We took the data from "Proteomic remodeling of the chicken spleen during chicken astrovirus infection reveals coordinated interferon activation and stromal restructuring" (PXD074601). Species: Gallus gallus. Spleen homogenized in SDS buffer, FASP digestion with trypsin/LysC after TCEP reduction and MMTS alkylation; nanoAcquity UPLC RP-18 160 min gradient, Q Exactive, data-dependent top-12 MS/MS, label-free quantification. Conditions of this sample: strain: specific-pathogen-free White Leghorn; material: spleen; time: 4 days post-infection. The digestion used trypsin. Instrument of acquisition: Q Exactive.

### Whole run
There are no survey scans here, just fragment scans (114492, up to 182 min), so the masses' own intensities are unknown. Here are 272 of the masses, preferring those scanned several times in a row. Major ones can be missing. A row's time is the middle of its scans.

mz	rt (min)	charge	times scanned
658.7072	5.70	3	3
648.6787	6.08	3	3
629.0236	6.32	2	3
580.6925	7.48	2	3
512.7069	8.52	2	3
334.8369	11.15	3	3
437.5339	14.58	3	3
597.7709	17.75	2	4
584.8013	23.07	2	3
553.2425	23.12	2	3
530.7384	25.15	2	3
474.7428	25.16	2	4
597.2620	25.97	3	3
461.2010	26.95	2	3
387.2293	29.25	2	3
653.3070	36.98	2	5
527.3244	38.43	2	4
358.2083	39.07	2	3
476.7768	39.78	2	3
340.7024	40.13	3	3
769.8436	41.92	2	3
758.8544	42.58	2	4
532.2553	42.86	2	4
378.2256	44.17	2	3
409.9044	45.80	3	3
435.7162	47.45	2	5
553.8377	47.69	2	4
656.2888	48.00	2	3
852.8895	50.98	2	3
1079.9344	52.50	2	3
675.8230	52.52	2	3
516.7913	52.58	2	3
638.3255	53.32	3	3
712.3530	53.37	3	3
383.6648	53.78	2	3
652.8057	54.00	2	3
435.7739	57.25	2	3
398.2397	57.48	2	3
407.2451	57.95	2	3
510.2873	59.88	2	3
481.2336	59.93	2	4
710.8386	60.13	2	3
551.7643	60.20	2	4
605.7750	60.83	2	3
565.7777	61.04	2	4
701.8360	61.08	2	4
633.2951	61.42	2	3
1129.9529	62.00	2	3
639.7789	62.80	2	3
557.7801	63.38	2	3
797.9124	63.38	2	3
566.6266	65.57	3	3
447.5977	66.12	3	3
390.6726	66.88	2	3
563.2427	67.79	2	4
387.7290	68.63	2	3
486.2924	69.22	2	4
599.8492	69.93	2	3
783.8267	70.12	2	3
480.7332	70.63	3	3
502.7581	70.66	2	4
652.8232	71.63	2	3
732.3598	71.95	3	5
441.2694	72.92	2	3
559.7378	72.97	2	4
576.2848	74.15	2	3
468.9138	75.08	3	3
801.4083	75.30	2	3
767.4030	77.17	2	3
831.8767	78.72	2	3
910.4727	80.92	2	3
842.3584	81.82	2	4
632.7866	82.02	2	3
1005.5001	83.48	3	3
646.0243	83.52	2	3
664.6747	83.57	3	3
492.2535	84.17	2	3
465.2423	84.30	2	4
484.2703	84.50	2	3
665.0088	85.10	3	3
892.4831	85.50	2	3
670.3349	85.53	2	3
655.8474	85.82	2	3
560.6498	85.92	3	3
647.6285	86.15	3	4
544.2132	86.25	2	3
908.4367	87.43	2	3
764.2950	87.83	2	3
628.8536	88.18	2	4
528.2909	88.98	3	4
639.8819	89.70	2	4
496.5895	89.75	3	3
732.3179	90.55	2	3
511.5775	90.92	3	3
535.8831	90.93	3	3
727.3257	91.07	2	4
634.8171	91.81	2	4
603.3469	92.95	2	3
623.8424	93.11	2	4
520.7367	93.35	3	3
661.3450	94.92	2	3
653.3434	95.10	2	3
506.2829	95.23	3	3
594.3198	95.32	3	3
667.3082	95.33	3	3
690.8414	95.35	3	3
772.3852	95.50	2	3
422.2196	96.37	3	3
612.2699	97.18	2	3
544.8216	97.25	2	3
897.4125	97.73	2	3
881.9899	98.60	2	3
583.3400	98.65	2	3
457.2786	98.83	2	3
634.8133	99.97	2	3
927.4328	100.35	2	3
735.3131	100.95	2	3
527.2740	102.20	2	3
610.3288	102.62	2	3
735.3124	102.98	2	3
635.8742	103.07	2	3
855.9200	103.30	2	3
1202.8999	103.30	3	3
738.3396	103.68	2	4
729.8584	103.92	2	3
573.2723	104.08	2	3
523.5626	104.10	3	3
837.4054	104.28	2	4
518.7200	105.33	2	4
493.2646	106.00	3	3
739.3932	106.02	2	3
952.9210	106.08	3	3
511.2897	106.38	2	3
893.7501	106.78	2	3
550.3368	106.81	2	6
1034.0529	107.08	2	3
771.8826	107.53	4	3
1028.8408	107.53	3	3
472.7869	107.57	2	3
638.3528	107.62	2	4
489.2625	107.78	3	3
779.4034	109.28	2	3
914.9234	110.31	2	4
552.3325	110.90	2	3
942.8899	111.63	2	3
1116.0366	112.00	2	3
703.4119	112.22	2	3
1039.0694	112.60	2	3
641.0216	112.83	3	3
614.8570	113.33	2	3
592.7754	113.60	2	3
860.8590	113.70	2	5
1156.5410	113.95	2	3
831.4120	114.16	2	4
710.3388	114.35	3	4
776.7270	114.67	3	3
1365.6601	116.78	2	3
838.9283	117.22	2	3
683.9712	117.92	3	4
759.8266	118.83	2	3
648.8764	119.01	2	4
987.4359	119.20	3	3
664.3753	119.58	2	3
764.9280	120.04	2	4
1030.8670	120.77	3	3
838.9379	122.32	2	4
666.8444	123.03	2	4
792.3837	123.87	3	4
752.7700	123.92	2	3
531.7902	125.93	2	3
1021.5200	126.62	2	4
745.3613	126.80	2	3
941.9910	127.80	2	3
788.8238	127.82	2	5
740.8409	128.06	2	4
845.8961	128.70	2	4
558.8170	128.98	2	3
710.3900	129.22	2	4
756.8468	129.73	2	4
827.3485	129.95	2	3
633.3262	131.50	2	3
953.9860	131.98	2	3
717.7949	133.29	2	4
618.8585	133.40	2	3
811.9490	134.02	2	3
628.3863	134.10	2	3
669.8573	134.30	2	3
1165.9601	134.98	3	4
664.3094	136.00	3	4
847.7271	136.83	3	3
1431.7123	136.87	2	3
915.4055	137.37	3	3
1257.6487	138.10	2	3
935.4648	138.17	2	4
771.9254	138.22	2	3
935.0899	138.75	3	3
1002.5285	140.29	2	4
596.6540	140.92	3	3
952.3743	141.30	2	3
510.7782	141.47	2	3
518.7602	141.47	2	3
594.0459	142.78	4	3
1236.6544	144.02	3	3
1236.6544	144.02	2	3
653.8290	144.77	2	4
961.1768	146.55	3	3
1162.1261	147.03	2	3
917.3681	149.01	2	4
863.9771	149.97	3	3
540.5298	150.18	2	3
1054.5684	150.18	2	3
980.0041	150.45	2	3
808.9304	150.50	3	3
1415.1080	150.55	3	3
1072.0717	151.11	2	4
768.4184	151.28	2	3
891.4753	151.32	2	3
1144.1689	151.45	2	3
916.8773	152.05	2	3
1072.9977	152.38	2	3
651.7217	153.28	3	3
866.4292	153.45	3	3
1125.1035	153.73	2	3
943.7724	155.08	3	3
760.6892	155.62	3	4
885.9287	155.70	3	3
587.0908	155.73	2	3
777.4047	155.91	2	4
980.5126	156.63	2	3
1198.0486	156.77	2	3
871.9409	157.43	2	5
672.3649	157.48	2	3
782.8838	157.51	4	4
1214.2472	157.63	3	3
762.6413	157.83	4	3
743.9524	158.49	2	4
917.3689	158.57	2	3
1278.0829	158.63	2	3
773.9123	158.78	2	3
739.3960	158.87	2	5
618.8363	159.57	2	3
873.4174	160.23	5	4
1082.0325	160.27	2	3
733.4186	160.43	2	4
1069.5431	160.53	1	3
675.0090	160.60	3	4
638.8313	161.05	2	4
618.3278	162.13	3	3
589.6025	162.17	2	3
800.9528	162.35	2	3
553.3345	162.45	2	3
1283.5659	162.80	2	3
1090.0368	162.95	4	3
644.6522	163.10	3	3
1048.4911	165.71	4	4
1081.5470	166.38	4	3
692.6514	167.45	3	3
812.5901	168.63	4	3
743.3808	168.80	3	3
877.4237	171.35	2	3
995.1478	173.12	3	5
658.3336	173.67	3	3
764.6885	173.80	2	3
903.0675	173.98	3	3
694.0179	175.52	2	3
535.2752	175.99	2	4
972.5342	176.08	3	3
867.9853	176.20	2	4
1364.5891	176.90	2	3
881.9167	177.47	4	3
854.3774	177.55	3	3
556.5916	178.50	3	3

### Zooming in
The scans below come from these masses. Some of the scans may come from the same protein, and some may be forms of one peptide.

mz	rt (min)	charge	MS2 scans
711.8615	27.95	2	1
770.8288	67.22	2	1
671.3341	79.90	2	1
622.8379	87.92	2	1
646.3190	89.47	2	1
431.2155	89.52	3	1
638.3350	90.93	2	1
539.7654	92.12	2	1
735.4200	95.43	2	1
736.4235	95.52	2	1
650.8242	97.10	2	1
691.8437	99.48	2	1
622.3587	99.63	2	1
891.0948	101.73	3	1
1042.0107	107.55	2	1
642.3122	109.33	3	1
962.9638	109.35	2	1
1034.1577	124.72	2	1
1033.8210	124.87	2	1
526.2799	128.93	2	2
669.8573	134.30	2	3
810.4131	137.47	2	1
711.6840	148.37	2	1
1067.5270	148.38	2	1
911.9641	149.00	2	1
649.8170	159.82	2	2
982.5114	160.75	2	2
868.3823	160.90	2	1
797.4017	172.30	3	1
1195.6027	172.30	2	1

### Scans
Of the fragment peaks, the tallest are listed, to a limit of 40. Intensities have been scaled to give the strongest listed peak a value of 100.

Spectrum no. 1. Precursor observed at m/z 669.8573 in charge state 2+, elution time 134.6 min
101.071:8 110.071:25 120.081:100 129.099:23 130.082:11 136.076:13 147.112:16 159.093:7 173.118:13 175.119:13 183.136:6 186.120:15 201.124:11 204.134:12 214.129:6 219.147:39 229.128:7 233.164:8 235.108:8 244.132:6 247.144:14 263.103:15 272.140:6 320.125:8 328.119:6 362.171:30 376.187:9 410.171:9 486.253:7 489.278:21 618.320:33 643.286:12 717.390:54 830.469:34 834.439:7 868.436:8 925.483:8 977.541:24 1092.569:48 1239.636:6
What it could be:
1. VFDFLVESINR 0.99
Protein: Myosin IF (MYO1F, A0A8V1A9E3)
Assigned peaks:
- 120.08: Imm-F
- 175.12: y1
- 201.12: int. SI
- 219.15: a2
- 235.11: int. FD-28
- 247.14: b2
- 263.10: int. FD
- 362.17: b3
- 376.19: int. DFL
- 410.17: int. FDF
- 489.28: y4
- 618.32: y5
- 717.39: y6
- 830.47: y7
- 977.54: y8
- 1092.57: y9
- 1239.64: y10

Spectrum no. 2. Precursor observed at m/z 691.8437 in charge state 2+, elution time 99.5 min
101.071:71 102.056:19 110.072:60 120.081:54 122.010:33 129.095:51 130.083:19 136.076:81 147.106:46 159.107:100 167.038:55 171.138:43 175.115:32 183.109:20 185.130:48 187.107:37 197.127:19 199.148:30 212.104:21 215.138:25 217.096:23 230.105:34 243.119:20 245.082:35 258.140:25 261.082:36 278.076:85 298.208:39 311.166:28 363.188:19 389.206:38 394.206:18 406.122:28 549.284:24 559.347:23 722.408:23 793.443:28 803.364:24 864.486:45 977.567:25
What it could be:
1. C(+45.99)QQLAAYGILEK 0.90
Protein: COP9 signalosome complex subunit 4 (RCJMB04_15i11, Q5ZJV0)
Assigned peaks:
- 101.07: Imm-Q
- 102.06: Imm-E
- 122.01: a1
- 136.08: Imm-Y
- 258.14: y2-18
- 406.12: b3
- 559.35: y5
- 722.41: y6
- 793.44: y7
- 864.49: y8
- 977.57: y9

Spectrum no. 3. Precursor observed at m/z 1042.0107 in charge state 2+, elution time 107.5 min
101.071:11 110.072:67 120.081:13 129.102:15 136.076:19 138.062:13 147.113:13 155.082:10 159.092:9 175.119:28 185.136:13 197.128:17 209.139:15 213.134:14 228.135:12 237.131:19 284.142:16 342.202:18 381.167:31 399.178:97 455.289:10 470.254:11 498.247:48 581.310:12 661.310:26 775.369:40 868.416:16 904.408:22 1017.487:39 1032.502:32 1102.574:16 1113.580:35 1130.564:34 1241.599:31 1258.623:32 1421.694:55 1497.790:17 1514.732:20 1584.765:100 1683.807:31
What it could be:
1. NFHVYYQLIEGASQEQR isolated at M+1 0.99
Protein: Myosin IF (MYO1F, A0A8V1A9E3)
Assigned peaks:
- 101.07: Imm-Q
- 110.07: Imm-H
- 120.08: Imm-F
- 136.08: Imm-Y
- 175.12: y1
- 381.17: b3-18
- 399.18: b3
- 498.25: b4
- 661.31: b5
- 775.37: y7
- 904.41: y8
- 1017.49: y9
- 1032.50: precursor-18^2
- 1130.56: y10
- 1241.60: y11-17
- 1258.62: y11
- 1421.69: y12
- 1584.77: y13
- 1683.81: y14

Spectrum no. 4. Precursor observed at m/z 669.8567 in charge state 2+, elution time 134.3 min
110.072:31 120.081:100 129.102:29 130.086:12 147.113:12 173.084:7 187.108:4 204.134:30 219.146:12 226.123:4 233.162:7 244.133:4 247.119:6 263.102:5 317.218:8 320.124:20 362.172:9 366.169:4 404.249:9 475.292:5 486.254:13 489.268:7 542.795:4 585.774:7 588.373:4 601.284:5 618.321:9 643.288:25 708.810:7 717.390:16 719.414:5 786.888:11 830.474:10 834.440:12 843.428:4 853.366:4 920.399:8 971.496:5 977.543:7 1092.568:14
Same precursor as scan 1 and at about the same time. The peaks in common include scan 1's b3, y5, y6, y7, y8 and y9.
What it could be:
1. VFDFLVESINR 0.99
Protein: Myosin IF (MYO1F, A0A8V1A9E3)
Assigned peaks:
- 120.08: Imm-F
- 362.17: b3
- 489.27: int. FLVE
- 618.32: y5
- 717.39: y6
- 830.47: y7
- 977.54: y8
- 1092.57: y9

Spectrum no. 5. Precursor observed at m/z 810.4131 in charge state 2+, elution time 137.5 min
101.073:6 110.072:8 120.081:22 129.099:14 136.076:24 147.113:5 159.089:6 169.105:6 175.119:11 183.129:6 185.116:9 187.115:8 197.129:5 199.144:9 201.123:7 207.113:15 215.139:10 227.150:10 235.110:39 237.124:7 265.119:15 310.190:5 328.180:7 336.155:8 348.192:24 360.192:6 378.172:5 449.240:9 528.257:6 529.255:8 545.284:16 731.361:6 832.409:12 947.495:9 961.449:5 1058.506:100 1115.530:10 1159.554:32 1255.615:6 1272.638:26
What it could be:
1. YAILTPETWPSWR 0.99
Protein: Myosin IF (MYO1F, A0A8V1A9E3)
Assigned peaks:
- 136.08: Imm-Y
- 175.12: y1
- 197.13: int. LT-18
- 207.11: a2
- 215.14: int. LT
- 235.11: b2
- 348.19: b3
- 528.26: y4-17
- 545.28: y4
- 731.36: y5
- 832.41: y6
- 961.45: y7
- 1058.51: y8
- 1159.55: y9
- 1255.62: y10-17
- 1272.64: y10

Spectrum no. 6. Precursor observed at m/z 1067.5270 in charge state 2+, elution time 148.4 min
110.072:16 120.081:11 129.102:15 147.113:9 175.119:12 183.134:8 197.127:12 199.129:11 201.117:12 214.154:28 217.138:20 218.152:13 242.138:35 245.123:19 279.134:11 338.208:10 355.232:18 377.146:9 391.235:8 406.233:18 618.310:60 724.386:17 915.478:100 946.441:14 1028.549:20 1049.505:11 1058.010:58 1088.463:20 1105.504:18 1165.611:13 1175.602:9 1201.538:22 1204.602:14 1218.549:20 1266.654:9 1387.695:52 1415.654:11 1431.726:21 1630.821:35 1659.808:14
What it could be:
1. QLLTDFC(+45.99)THLPSLPDSTAK isolated at M+1 0.99
Protein: COP9 signalosome complex subunit 4 (RCJMB04_15i11, Q5ZJV0)
Assigned peaks:
- 110.07: Imm-H
- 120.08: Imm-F
- 129.10: y1-18
- 147.11: y1
- 214.15: a2
- 218.15: y2
- 338.21: b3-17
- 355.23: b3
- 406.23: y4
- 618.31: y6
- 915.48: y9
- 946.44: y17^2
- 1028.55: y10
- 1058.01: precursor-18^2
- 1088.46: b9-17
- 1165.61: y11
- 1201.54: b10-17
- 1218.55: b10
- 1266.65: y12
- 1415.65: y13

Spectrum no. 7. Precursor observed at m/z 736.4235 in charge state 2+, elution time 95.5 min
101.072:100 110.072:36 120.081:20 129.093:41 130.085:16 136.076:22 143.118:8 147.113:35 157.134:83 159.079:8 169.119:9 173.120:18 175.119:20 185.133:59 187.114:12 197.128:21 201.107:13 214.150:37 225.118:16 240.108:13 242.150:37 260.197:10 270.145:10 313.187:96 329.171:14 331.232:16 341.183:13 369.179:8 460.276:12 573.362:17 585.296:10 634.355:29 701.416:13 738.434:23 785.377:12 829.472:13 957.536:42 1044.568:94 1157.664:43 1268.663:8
What it could be:
1. AIQLSGAQQLEALK isolated at M+2 0.99
Protein: COP9 signalosome complex subunit 4 (RCJMB04_15i11, Q5ZJV0)
Assigned peaks:
- 101.07: Imm-Q
- 130.09: y1-17
- 147.11: y1
- 157.13: a2
- 242.15: int. IQ
- 260.20: y2
- 313.19: b3
- 331.23: y3
- 460.28: y4
- 573.36: y5
- 634.36: y12-18^2
- 701.42: y6
- 829.47: y7
- 957.54: y9
- 1044.57: y10
- 1157.66: y11

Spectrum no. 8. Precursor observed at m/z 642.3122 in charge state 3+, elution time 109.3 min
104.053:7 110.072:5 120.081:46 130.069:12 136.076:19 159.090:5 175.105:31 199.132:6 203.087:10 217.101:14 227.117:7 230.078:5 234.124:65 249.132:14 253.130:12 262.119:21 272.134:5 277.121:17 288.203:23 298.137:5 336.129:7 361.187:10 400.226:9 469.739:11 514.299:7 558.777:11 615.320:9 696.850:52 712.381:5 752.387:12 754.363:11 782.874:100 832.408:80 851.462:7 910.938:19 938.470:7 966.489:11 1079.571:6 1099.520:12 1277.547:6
What it could be:
1. NFVGDYLGMEERPELR 0.99
Protein: Myosin IF (MYO1F, A0A8V1A9E3)
Assigned peaks:
- 104.05: Imm-M
- 120.08: Imm-F
- 136.08: Imm-Y
- 234.12: a2
- 262.12: b2
- 288.20: y2
- 361.19: b3
- 400.23: y6^2
- 514.30: y4
- 558.78: y9^2
- 615.32: y10^2
- 696.85: y11^2
- 754.36: y12^2
- 782.87: y13^2
- 832.41: y14^2
- 1099.52: y9-17

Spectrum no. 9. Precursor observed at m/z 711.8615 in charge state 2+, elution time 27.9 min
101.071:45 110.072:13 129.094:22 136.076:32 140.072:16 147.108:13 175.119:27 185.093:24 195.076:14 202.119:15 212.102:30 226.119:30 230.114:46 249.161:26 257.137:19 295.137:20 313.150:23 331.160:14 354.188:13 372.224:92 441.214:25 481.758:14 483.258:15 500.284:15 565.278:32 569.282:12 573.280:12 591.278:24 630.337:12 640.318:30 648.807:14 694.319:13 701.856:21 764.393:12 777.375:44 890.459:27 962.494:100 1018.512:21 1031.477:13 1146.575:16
What it could be:
1. YLQQLHAQHER 0.90
Protein: Deoxyguanosine kinase (DGUOK, A0A8V0ZF03)
Assigned peaks:
- 101.07: Imm-Q
- 110.07: Imm-H
- 136.08: Imm-Y
- 175.12: y1
- 249.16: a2
- 441.21: y3
- 565.28: y9-17^2
- 569.28: y4
- 630.34: y10^2
- 640.32: y5
- 777.38: y6
- 890.46: y7
- 1018.51: y8
- 1146.58: y9
Likely co-fragmented peptide: QTTQPTTYQPQK, charge 2, m/z 710.86; its peaks: b2 230.11, b3 331.16, y3 372.22, y4 500.28, y6 764.39, y8 962.49

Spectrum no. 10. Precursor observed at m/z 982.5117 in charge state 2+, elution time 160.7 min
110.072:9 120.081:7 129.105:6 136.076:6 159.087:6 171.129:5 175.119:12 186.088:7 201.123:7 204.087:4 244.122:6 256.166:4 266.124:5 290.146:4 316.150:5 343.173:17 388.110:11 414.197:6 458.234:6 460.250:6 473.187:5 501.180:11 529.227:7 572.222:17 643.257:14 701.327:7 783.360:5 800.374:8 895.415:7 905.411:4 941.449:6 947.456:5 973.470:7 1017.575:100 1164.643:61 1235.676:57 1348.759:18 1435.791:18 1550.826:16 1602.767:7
What it could be:
1. VENADSLAFPAYLLGIDR 0.99
Protein: Myosin IF (MYO1F, A0A8V1A9E3)
Assigned peaks:
- 120.08: Imm-F
- 136.08: Imm-Y
- 175.12: y1
- 186.09: int. NA
- 201.12: a2
- 290.15: y2
- 316.15: int. DSL
- 414.20: b4
- 460.25: y4
- 529.23: b5
- 783.36: b8-17
- 800.37: b8
- 947.46: b9
- 1017.58: y9
- 1164.64: y10
- 1235.68: y11
- 1348.76: y12
- 1435.79: y13
- 1550.83: y14

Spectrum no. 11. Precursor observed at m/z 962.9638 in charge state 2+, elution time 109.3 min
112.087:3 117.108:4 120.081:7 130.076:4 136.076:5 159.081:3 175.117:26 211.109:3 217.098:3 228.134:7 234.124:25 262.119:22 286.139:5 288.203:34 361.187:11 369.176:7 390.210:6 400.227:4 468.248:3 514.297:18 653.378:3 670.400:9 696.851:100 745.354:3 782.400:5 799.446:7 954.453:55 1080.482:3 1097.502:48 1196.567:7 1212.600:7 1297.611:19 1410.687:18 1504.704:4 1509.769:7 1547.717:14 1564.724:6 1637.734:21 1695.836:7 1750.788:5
Same neutral mass as scan 8, in a different charge state and at about the same time. Shared peaks include that scan's b2, b3, y2, y4 and y11^2.
What it could be:
1. NFVGDYLGMEERPELR 0.99
Protein: Myosin IF (MYO1F, A0A8V1A9E3)
Assigned peaks:
- 112.09: Imm-R-17
- 120.08: Imm-F
- 136.08: Imm-Y
- 175.12: y1
- 234.12: a2
- 262.12: b2
- 288.20: y2
- 361.19: b3
- 514.30: y4
- 653.38: y5-17
- 670.40: y5
- 696.85: y11^2
- 745.35: y12-18^2
- 799.45: y6
- 954.45: precursor-17^2
- 1212.60: y10-17
- 1547.72: y13-17
- 1564.72: y13
- 1637.73: b14

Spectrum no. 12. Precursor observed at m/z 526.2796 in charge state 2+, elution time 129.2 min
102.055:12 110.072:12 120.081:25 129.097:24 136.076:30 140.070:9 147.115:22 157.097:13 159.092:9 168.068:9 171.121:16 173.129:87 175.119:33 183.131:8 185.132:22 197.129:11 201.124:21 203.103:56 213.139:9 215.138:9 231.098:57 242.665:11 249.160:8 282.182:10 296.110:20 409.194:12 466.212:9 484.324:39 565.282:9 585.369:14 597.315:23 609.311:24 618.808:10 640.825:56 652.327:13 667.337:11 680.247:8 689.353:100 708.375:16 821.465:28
What it could be:
1. TELVSLLC(+45.99)K 0.99
Protein: Myosin IF (MYO1F, A0A8V1A9E3)
Assigned peaks:
- 102.06: Imm-E
- 147.12: y1
- 203.10: a2
- 231.10: b2
- 296.11: y2
- 409.19: y3
- 609.31: y5
- 708.38: y6
- 821.47: y7

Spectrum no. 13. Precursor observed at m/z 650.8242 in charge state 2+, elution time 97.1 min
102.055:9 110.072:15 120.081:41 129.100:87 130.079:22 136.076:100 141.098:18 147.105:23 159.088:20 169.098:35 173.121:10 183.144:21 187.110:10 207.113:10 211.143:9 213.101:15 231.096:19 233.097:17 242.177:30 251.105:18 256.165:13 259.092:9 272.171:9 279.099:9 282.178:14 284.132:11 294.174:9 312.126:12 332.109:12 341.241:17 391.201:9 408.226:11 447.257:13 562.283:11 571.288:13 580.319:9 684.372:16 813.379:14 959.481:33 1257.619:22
What it could be:
1. EEASSILYNFK 0.90
Protein: Myosin IF (MYO1F, A0A8V1A9E3)
Assigned peaks:
- 102.06: a1
- 120.08: Imm-F
- 136.08: Imm-Y
- 231.10: a2
- 259.09: b2
- 391.20: y3-17
- 408.23: y3
- 571.29: y4
- 684.37: y5

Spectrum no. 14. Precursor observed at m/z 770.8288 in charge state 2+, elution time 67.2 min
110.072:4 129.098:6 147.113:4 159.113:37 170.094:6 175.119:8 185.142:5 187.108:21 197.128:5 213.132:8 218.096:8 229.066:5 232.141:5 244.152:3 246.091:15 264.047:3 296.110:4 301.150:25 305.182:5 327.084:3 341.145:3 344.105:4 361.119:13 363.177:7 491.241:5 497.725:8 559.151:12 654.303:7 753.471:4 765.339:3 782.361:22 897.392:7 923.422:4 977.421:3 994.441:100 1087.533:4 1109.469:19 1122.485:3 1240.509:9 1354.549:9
What it could be:
1. SVNMDPDQYQMGR 0.99
Protein: Myosin IF (MYO1F, A0A8V1A9E3)
Assigned peaks:
- 159.11: a2
- 175.12: y1
- 187.11: b2
- 218.10: int. NM-28
- 232.14: y2
- 246.09: int. NM
- 301.15: b3
- 341.15: int. PDQ
- 361.12: int. NMD
- 363.18: y3
- 491.24: y4
- 497.73: y8^2
- 654.30: y5
- 765.34: y6-17
- 782.36: y6
- 897.39: y7
- 977.42: y8-17
- 994.44: y8
- 1109.47: y9
- 1240.51: y10
- 1354.55: y11

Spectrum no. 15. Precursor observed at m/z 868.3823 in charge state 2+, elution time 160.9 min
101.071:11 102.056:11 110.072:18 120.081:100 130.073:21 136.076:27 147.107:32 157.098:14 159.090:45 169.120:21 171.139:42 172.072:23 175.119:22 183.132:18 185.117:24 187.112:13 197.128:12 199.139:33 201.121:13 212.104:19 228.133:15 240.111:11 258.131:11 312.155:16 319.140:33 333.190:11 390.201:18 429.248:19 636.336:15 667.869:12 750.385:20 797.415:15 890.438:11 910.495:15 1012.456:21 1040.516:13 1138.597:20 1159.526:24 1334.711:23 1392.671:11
What it could be:
1. NGFEQFC(+45.99)INFVNEK isolated at M+1 0.95
Protein: Myosin IF (MYO1F, A0A8V1A9E3)
Assigned peaks:
- 101.07: Imm-Q
- 102.06: Imm-E
- 120.08: Imm-F
- 172.07: b2
- 319.14: b3
- 390.20: y3
- 636.34: y5
- 750.39: y6
- 1012.46: y8
- 1159.53: y9

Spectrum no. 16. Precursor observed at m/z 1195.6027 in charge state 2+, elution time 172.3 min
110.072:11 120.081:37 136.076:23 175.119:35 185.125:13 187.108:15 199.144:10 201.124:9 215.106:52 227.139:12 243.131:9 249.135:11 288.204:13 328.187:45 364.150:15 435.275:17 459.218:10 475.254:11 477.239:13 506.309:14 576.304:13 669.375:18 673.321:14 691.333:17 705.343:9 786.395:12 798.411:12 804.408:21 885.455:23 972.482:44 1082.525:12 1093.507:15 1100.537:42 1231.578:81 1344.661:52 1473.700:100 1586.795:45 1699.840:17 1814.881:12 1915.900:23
What it could be:
1. DVLFTDLIELMQSSEYAFIR 0.99
Protein: Myosin IF (MYO1F, A0A8V1A9E3)
Assigned peaks:
- 120.08: Imm-F
- 136.08: Imm-Y
- 175.12: y1
- 187.11: a2
- 215.11: b2
- 288.20: y2
- 328.19: b3
- 364.15: int. FTD
- 435.28: y3
- 475.25: b4
- 506.31: y4
- 576.30: b5
- 669.38: y5
- 673.32: b6-18
- 691.33: b6
- 786.40: b7-18
- 798.41: y6
- 804.41: b7
- 885.46: y7
- 972.48: y8
- 1082.53: y9-18
- 1100.54: y9
- 1231.58: y10
- 1344.66: y11
- 1473.70: y12
- 1586.80: y13
- 1699.84: y14
- 1814.88: y15

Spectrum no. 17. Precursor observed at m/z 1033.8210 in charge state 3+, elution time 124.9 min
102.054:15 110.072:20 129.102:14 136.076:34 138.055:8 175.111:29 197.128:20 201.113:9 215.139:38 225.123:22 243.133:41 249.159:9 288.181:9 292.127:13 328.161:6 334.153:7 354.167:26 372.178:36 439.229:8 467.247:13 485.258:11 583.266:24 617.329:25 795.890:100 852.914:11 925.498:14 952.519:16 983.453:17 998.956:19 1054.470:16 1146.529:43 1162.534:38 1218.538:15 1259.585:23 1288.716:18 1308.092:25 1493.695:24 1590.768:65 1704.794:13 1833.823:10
What it could be:
1. EIELYQGAAQYENPPHIYALTDNMYR 0.99
Protein: Myosin IF (MYO1F, A0A8V1A9E3)
Assigned peaks:
- 102.05: a1
- 110.07: Imm-H
- 136.08: Imm-Y
- 215.14: a2
- 225.12: b2-18
- 243.13: b2
- 292.13: int. YQ
- 328.16: int. QGAA
- 354.17: b3-18
- 372.18: b3
- 467.25: b4-18
- 485.26: b4
- 583.27: y4
- 795.89: y13^2
- 852.91: y14^2
- 983.45: y8
- 998.96: y16^2
- 1054.47: y17-17^2
- 1146.53: y9
- 1162.53: y20^2
- 1259.59: y10
- 1308.09: y22^2
- 1493.70: y12
- 1590.77: y13
- 1704.79: y14
- 1833.82: y15

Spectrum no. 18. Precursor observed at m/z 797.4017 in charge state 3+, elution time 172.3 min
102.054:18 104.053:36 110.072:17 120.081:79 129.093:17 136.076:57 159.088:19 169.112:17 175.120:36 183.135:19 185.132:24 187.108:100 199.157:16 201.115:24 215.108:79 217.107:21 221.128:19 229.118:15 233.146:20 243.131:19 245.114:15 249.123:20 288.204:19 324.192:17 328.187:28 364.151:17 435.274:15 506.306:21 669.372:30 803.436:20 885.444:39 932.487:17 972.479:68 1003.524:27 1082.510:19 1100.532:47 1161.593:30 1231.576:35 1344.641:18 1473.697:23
The same neutral mass as scan 16, at another charge and at about the same time. Shared peaks include scan 16's y4, y5, y7, y8, y9, y10, y11 and y12.
What it could be:
1. DVLFTDLIELMQSSEYAFIR 0.99
Protein: Myosin IF (MYO1F, A0A8V1A9E3)
Assigned peaks:
- 102.05: Imm-E
- 104.05: Imm-M
- 120.08: Imm-F
- 136.08: Imm-Y
- 175.12: y1
- 187.11: a2
- 221.13: int. FT-28
- 229.12: int. DL
- 249.12: int. FT
- 288.20: y2
- 328.19: b3
- 364.15: int. FTD
- 435.27: y3
- 506.31: y4
- 669.37: y5
- 885.44: y7
- 972.48: y8
- 1082.51: y9-18
- 1100.53: y9
- 1231.58: y10
- 1344.64: y11
- 1473.70: y12

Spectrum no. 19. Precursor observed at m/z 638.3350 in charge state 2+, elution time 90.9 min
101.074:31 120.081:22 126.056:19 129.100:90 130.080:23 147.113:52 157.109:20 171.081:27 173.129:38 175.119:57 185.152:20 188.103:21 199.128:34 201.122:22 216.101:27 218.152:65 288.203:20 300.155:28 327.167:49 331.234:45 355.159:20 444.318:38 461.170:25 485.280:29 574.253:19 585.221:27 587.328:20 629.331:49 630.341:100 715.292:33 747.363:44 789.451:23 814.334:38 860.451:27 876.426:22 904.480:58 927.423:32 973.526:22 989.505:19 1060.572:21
What it could be:
1. QSGVDDMVLLAK 0.99
Protein: Myosin IF (MYO1F, A0A8V1A9E3)
Assigned peaks:
- 147.11: y1
- 188.10: a2
- 201.12: y2-17
- 216.10: b2
- 218.15: y2
- 331.23: y3
- 355.16: b4-17
- 444.32: y4
- 461.17: int. VDDM
- 585.22: b6-17
- 629.33: precursor-18^2
- 789.45: y7
- 814.33: b8-18
- 904.48: y8
- 927.42: b9-18
- 1060.57: y10

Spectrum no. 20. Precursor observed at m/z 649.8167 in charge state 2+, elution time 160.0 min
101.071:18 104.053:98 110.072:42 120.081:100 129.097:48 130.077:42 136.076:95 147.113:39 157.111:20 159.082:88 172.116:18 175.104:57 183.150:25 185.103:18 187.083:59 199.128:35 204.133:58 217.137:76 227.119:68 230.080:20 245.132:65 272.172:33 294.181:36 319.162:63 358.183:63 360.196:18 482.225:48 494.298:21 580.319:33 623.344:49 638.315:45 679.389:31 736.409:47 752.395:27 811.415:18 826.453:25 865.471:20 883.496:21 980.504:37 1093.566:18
What it could be:
1. DADNFLESIFK 0.99
Protein: Myosin IF (MYO1F, A0A8V1A9E3)
Assigned peaks:
- 120.08: Imm-F
- 147.11: y1
- 294.18: y2
- 494.30: y4
- 623.34: y5
- 883.50: y7
- 980.50: y8-17

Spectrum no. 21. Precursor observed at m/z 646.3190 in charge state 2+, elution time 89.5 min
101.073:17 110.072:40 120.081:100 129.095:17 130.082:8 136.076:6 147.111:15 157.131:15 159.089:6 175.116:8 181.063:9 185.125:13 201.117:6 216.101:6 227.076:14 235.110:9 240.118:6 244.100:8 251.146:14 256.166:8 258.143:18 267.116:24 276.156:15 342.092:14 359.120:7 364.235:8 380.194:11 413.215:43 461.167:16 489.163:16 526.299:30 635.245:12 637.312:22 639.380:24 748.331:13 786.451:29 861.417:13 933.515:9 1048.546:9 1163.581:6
What it could be:
1. QDDFFILHEK 0.99
Protein: Myosin IF (MYO1F, A0A8V1A9E3)
Assigned peaks:
- 101.07: a1
- 110.07: Imm-H
- 120.08: Imm-F
- 147.11: y1
- 258.14: y2-18
- 276.16: y2
- 342.09: b3-17
- 359.12: b3
- 364.24: int. ILH
- 380.19: int. LHE
- 413.22: y3
- 489.16: b4-17
- 526.30: y4
- 635.25: b5-18
- 637.31: precursor-18^2
- 639.38: y5
- 748.33: b6-18
- 786.45: y6
- 861.42: b7-18
- 933.52: y7
- 1048.55: y8
- 1163.58: y9

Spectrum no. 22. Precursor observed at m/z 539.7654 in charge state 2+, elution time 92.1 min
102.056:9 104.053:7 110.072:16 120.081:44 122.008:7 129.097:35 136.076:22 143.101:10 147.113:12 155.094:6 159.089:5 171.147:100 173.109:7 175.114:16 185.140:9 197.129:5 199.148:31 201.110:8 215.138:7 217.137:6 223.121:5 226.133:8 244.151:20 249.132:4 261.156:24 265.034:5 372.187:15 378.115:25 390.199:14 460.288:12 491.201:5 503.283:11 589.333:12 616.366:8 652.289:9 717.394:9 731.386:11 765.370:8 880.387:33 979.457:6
What it could be:
1. VVC(+45.99)DLIENK 0.99
Protein: Myosin IF (MYO1F, A0A8V1A9E3)
Assigned peaks:
- 102.06: Imm-E
- 147.11: y1
- 171.15: a2
- 261.16: y2
- 372.19: y3-18
- 378.12: int. C(+45.99)DL
- 390.20: y3
- 491.20: int. C(+45.99)DLI
- 503.28: y4
- 616.37: y5
- 731.39: y6
- 880.39: y7
- 979.46: y8

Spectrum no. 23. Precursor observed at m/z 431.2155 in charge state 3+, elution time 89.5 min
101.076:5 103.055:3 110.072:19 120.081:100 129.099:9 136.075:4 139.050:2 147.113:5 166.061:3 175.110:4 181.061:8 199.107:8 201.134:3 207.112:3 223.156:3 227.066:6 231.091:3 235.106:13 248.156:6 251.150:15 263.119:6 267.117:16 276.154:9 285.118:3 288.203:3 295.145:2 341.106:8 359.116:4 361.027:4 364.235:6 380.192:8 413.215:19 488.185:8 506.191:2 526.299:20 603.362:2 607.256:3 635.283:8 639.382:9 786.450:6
Same neutral mass as scan 21, at another charge and at about the same time. Recurring here: that scan's b3, y1, y2, y3, y4, y5 and y6.
What it could be:
1. QDDFFILHEK 0.99
Protein: Myosin IF (MYO1F, A0A8V1A9E3)
Assigned peaks:
- 110.07: Imm-H
- 120.08: Imm-F
- 147.11: y1
- 207.11: y3^2
- 223.16: int. LH-28
- 227.07: b2-17
- 251.15: int. LH
- 276.15: y2
- 295.15: int. FF
- 341.11: b3-18
- 359.12: b3
- 364.24: int. ILH
- 380.19: int. LHE
- 413.22: y3
- 506.19: b4
- 526.30: y4
- 639.38: y5
- 786.45: y6

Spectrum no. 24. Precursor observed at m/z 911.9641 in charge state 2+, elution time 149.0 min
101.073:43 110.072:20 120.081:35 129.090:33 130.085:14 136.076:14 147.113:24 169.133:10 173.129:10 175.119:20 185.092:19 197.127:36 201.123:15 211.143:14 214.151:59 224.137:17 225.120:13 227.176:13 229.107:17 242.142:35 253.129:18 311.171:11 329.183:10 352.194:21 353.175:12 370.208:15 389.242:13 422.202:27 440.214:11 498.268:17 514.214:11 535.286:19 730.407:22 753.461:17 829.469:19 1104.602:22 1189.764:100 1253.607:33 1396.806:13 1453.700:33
What it could be:
1. QIQSLC(+45.99)FQVNNLLEK 0.99
Protein: COP9 signalosome complex subunit 4 (RCJMB04_15i11, Q5ZJV0)
Assigned peaks:
- 120.08: Imm-F
- 130.09: y1-17
- 147.11: y1
- 214.15: a2
- 224.14: b2-18
- 225.12: b2-17
- 311.17: int. IQS-18
- 329.18: int. IQS
- 352.19: b3-18
- 353.18: b3-17
- 370.21: b3
- 389.24: y3
- 440.21: b4-17
- 730.41: y6
- 829.47: y7
- 1104.60: y9
- 1253.61: y10
- 1453.70: y12

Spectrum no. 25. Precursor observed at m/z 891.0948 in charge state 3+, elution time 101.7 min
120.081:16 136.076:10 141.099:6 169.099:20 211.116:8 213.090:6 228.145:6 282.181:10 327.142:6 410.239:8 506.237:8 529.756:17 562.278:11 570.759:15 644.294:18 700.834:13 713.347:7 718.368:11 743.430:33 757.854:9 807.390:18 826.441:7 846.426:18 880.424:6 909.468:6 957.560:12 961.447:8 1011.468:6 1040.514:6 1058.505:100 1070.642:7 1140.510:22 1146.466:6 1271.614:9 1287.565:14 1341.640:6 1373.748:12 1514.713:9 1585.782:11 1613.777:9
What it could be:
1. ARPPSEQNMEFLNVPDQGVAGMQR 0.99
Protein: Myosin IF (MYO1F, A0A8V1A9E3)
Assigned peaks:
- 120.08: Imm-F
- 211.12: b2-17
- 228.15: b2
- 506.24: b9^2
- 529.76: y10^2
- 562.28: y5
- 570.76: b10^2
- 644.29: b11^2
- 700.83: b12^2
- 718.37: y7
- 757.85: b13^2
- 807.39: b14^2
- 846.43: y8
- 880.42: b8
- 961.45: y9
- 1011.47: b9
- 1058.51: y10
- 1140.51: b10
- 1271.61: y12
- 1514.71: b13
- 1585.78: a14
- 1613.78: b14

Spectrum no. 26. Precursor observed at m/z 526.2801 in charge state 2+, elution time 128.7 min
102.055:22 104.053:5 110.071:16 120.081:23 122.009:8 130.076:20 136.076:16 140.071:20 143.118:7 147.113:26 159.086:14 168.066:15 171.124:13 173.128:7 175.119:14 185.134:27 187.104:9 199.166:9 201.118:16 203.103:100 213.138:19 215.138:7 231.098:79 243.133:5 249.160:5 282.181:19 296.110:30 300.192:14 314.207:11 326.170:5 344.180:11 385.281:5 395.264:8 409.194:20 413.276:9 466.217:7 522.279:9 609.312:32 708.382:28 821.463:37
The same precursor as scan 12. Recurring here: scan 12's b2, y1, y2, y3, y5, y6 and y7.
What it could be:
1. TELVSLLC(+45.99)K 0.99
Protein: Myosin IF (MYO1F, A0A8V1A9E3)
Assigned peaks:
- 102.06: Imm-E
- 147.11: y1
- 203.10: a2
- 215.14: int. EL-28
- 231.10: b2
- 243.13: int. EL
- 282.18: int. LVS-18
- 296.11: y2
- 300.19: int. LVS
- 314.21: int. SLL
- 326.17: b3-18
- 344.18: b3
- 409.19: y3
- 413.28: int. LVSL
- 522.28: y4
- 609.31: y5
- 708.38: y6
- 821.46: y7

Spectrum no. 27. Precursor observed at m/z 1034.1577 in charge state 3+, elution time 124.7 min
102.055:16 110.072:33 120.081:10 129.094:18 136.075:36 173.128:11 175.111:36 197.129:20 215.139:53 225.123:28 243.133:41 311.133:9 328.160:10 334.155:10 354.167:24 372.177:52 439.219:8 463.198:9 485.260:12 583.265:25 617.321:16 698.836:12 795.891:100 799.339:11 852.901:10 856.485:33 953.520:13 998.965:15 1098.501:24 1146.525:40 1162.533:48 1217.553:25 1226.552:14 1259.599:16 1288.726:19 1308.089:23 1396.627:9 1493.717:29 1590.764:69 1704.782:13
What it could be:
1. EIELYQGAAQYENPPHIYALTDNMYR isolated at M+1 0.99
Protein: Myosin IF (MYO1F, A0A8V1A9E3)
Assigned peaks:
- 102.06: a1
- 110.07: Imm-H
- 136.08: Imm-Y
- 215.14: a2
- 225.12: b2-18
- 243.13: b2
- 328.16: int. QGAA
- 354.17: b3-18
- 372.18: b3
- 485.26: b4
- 583.27: y4
- 698.84: y11^2
- 795.89: y13^2
- 799.34: y6
- 852.90: y14^2
- 998.97: y16^2
- 1098.50: y18^2
- 1146.53: y9
- 1162.53: y20^2
- 1217.55: y21-18^2
- 1226.55: y21^2
- 1259.60: y10
- 1308.09: y22^2
- 1493.72: y12
- 1590.76: y13

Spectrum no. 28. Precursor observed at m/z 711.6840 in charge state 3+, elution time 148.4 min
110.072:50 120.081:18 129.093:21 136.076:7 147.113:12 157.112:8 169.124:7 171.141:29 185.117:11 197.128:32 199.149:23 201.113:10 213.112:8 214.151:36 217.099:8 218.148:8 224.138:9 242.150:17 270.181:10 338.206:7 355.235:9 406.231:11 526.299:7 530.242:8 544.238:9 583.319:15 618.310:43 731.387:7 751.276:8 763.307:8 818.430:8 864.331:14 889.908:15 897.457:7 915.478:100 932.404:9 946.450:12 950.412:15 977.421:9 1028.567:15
What it could be:
1. QLLTDFC(+45.99)THLPSLPDSTAK 0.99
Protein: COP9 signalosome complex subunit 4 (RCJMB04_15i11, Q5ZJV0)
Assigned peaks:
- 110.07: Imm-H
- 120.08: Imm-F
- 147.11: y1
- 218.15: y2
- 224.14: b2-18
- 242.15: b2
- 338.21: b3-17
- 355.24: b3
- 406.23: y4
- 544.24: b9-18^2
- 583.32: y11^2
- 618.31: y6
- 731.39: y7
- 818.43: y8
- 889.91: y16^2
- 897.46: y9-18
- 915.48: y9
- 946.45: y17^2
- 950.41: b8-18
- 1028.57: y10

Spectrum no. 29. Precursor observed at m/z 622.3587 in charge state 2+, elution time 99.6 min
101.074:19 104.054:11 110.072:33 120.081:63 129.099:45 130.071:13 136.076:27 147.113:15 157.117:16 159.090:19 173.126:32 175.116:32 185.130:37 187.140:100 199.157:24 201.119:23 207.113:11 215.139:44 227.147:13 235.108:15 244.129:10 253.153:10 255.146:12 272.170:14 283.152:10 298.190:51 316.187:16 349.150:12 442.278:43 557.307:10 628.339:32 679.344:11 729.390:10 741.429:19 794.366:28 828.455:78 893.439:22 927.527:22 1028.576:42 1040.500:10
What it could be:
1. TLTVSIADGLPR isolated at M+1 0.99
Protein: Myosin IF (MYO1F, A0A8V1A9E3)
Assigned peaks:
- 175.12: y1
- 215.14: b2
- 255.15: y2-17
- 272.17: y2
- 316.19: b3
- 442.28: y4
- 557.31: y5
- 628.34: y6
- 741.43: y7
- 828.46: y8
- 927.53: y9
- 1028.58: y10

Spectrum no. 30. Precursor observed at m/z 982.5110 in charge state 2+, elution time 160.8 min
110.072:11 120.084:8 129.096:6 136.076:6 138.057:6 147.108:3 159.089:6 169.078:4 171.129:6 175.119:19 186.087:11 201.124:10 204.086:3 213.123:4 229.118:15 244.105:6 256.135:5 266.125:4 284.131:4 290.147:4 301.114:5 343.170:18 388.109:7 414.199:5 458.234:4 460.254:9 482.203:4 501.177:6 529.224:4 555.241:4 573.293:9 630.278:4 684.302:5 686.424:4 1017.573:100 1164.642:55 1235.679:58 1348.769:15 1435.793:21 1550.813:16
Same precursor as scan 10 and at about the same time. Shared peaks include that scan's y2, y4, y9, y10, y11, y12, y13 and y14.
What it could be:
1. VENADSLAFPAYLLGIDR 0.99
Protein: Myosin IF (MYO1F, A0A8V1A9E3)
Assigned peaks:
- 136.08: Imm-Y
- 175.12: y1
- 186.09: int. NA
- 201.12: a2
- 229.12: b2
- 290.15: y2
- 301.11: int. NAD
- 414.20: b4
- 460.25: y4
- 529.22: b5
- 686.42: y6
- 1017.57: y9
- 1164.64: y10
- 1235.68: y11
- 1348.77: y12
- 1435.79: y13
- 1550.81: y14

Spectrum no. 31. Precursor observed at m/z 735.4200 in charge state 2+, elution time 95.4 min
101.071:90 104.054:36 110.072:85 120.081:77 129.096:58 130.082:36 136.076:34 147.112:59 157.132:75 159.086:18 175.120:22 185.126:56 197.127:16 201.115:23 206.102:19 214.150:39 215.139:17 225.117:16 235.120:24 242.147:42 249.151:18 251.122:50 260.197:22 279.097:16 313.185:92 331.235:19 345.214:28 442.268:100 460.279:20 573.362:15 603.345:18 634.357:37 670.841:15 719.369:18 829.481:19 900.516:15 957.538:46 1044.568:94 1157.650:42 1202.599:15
What it could be:
1. AIQLSGAQQLEALK 0.99
Protein: COP9 signalosome complex subunit 4 (RCJMB04_15i11, Q5ZJV0)
Assigned peaks:
- 101.07: Imm-Q
- 147.11: y1
- 157.13: a2
- 185.13: b2
- 260.20: y2
- 313.19: b3
- 331.24: y3
- 442.27: y4-18
- 460.28: y4
- 573.36: y5
- 634.36: y12-18^2
- 829.48: y7
- 900.52: y8
- 957.54: y9
- 1044.57: y10
- 1157.65: y11

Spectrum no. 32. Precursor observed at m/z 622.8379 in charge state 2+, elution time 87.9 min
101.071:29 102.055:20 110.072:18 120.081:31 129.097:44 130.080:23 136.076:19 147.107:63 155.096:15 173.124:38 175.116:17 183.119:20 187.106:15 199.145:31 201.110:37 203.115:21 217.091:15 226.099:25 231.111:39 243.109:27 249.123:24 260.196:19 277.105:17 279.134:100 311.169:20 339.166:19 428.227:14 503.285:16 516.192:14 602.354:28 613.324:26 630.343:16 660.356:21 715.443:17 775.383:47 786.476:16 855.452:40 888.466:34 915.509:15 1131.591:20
What it could be:
1. ISEEAIVENLK 0.90
Protein: Myosin IF (MYO1F, A0A8V1A9E3)
Assigned peaks:
- 102.06: Imm-E
- 260.20: y2
- 503.29: y4
- 602.35: y5
- 715.44: y6
- 786.48: y7
- 915.51: y8
- 1131.59: y10

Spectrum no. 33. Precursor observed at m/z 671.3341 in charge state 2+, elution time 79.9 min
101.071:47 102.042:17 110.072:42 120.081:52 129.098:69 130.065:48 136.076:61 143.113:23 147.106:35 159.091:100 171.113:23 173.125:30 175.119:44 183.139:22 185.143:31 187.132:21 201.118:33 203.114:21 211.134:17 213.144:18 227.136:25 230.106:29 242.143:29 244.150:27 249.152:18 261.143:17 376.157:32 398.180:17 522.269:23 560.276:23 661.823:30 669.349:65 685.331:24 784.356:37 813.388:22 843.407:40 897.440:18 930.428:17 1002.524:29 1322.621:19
What it could be:
1. WTQIQYFNNK 0.90
Protein: Myosin IF (MYO1F, A0A8V1A9E3)
Assigned peaks:
- 101.07: Imm-Q
- 120.08: Imm-F
- 136.08: Imm-Y
- 159.09: Imm-W
- 398.18: b3-18
- 522.27: y4
- 685.33: y5
- 813.39: y6

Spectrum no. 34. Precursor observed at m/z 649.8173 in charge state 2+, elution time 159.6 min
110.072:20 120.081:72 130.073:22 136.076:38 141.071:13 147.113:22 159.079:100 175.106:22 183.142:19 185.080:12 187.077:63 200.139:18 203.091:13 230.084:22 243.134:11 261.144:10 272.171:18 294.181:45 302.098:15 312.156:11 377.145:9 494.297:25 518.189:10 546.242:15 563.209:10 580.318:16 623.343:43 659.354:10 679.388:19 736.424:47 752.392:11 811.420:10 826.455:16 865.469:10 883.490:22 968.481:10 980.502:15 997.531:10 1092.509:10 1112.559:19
Same precursor as scan 20 and at about the same time. Shared peaks include scan 20's y1, y2, y4, y5 and y7.
What it could be:
1. DADNFLESIFK 0.99
Protein: Myosin IF (MYO1F, A0A8V1A9E3)
Assigned peaks:
- 120.08: Imm-F
- 147.11: y1
- 159.08: a2
- 243.13: int. LE
- 294.18: y2
- 302.10: b3
- 377.15: int. DNF
- 494.30: y4
- 563.21: b5
- 623.34: y5
- 736.42: y6
- 883.49: y7
- 980.50: y8-17
- 997.53: y8
- 1112.56: y9

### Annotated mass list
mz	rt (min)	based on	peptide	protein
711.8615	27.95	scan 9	YLQQLHAQHER	DGUOK
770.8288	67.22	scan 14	SVNMDPDQYQMGR	MYO1F
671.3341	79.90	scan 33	WTQIQYFNNK	MYO1F
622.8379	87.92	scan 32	ISEEAIVENLK	MYO1F
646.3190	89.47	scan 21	QDDFFILHEK	MYO1F
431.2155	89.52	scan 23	QDDFFILHEK	MYO1F
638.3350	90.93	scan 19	QSGVDDMVLLAK	MYO1F
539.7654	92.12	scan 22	VVC(+45.99)DLIENK	MYO1F
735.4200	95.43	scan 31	AIQLSGAQQLEALK	COP9 signalosome complex subunit 4 (Q5ZJV0)
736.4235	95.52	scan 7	AIQLSGAQQLEALK isolated at M+2	COP9 signalosome complex subunit 4 (Q5ZJV0)
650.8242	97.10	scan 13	EEASSILYNFK	MYO1F
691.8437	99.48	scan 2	C(+45.99)QQLAAYGILEK	COP9 signalosome complex subunit 4 (Q5ZJV0)
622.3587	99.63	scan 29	TLTVSIADGLPR isolated at M+1	MYO1F
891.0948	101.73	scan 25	ARPPSEQNMEFLNVPDQGVAGMQR	MYO1F
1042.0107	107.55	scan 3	NFHVYYQLIEGASQEQR isolated at M+1	MYO1F
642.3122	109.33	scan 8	NFVGDYLGMEERPELR	MYO1F
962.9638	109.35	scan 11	NFVGDYLGMEERPELR	MYO1F
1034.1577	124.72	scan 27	EIELYQGAAQYENPPHIYALTDNMYR isolated at M+1	MYO1F
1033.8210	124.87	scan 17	EIELYQGAAQYENPPHIYALTDNMYR	MYO1F
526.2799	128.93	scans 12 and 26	TELVSLLC(+45.99)K	MYO1F
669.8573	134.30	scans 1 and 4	VFDFLVESINR	MYO1F
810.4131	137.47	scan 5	YAILTPETWPSWR	MYO1F
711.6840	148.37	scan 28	QLLTDFC(+45.99)THLPSLPDSTAK	COP9 signalosome complex subunit 4 (Q5ZJV0)
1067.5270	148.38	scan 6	QLLTDFC(+45.99)THLPSLPDSTAK isolated at M+1	COP9 signalosome complex subunit 4 (Q5ZJV0)
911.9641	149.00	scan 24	QIQSLC(+45.99)FQVNNLLEK	COP9 signalosome complex subunit 4 (Q5ZJV0)
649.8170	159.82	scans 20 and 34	DADNFLESIFK	MYO1F
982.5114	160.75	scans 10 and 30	VENADSLAFPAYLLGIDR	MYO1F
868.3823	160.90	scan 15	NGFEQFC(+45.99)INFVNEK isolated at M+1	MYO1F
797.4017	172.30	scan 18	DVLFTDLIELMQSSEYAFIR	MYO1F
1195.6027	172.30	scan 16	DVLFTDLIELMQSSEYAFIR	MYO1F

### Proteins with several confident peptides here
- Scans 1, 3, 4, 5, 8, 10, 11, 12, 13, 14, 15, 16, 17, 18, 19, 20, 21, 22, 23, 25, 26, 27, 29, 30, 32, 33 and 34: 19 peptides of Myosin IF (MYO1F, A0A8V1A9E3). These scans cover residues 26-48, 80-105, 216-232, 307-324, 371-381, 406-419, 443-461, 532-551, 644-656, 669-681, 728-738, 748-763, 838-867, 920-931 and 1009-1032 of its 1109 residues.
- Scans 2, 6, 7, 24, 28 and 31: 4 peptides of COP9 signalosome complex subunit 4 (RCJMB04_15i11, Q5ZJV0). These scans cover residues 38-51, 69-87, 260-271 and 378-392 of its 411 residues.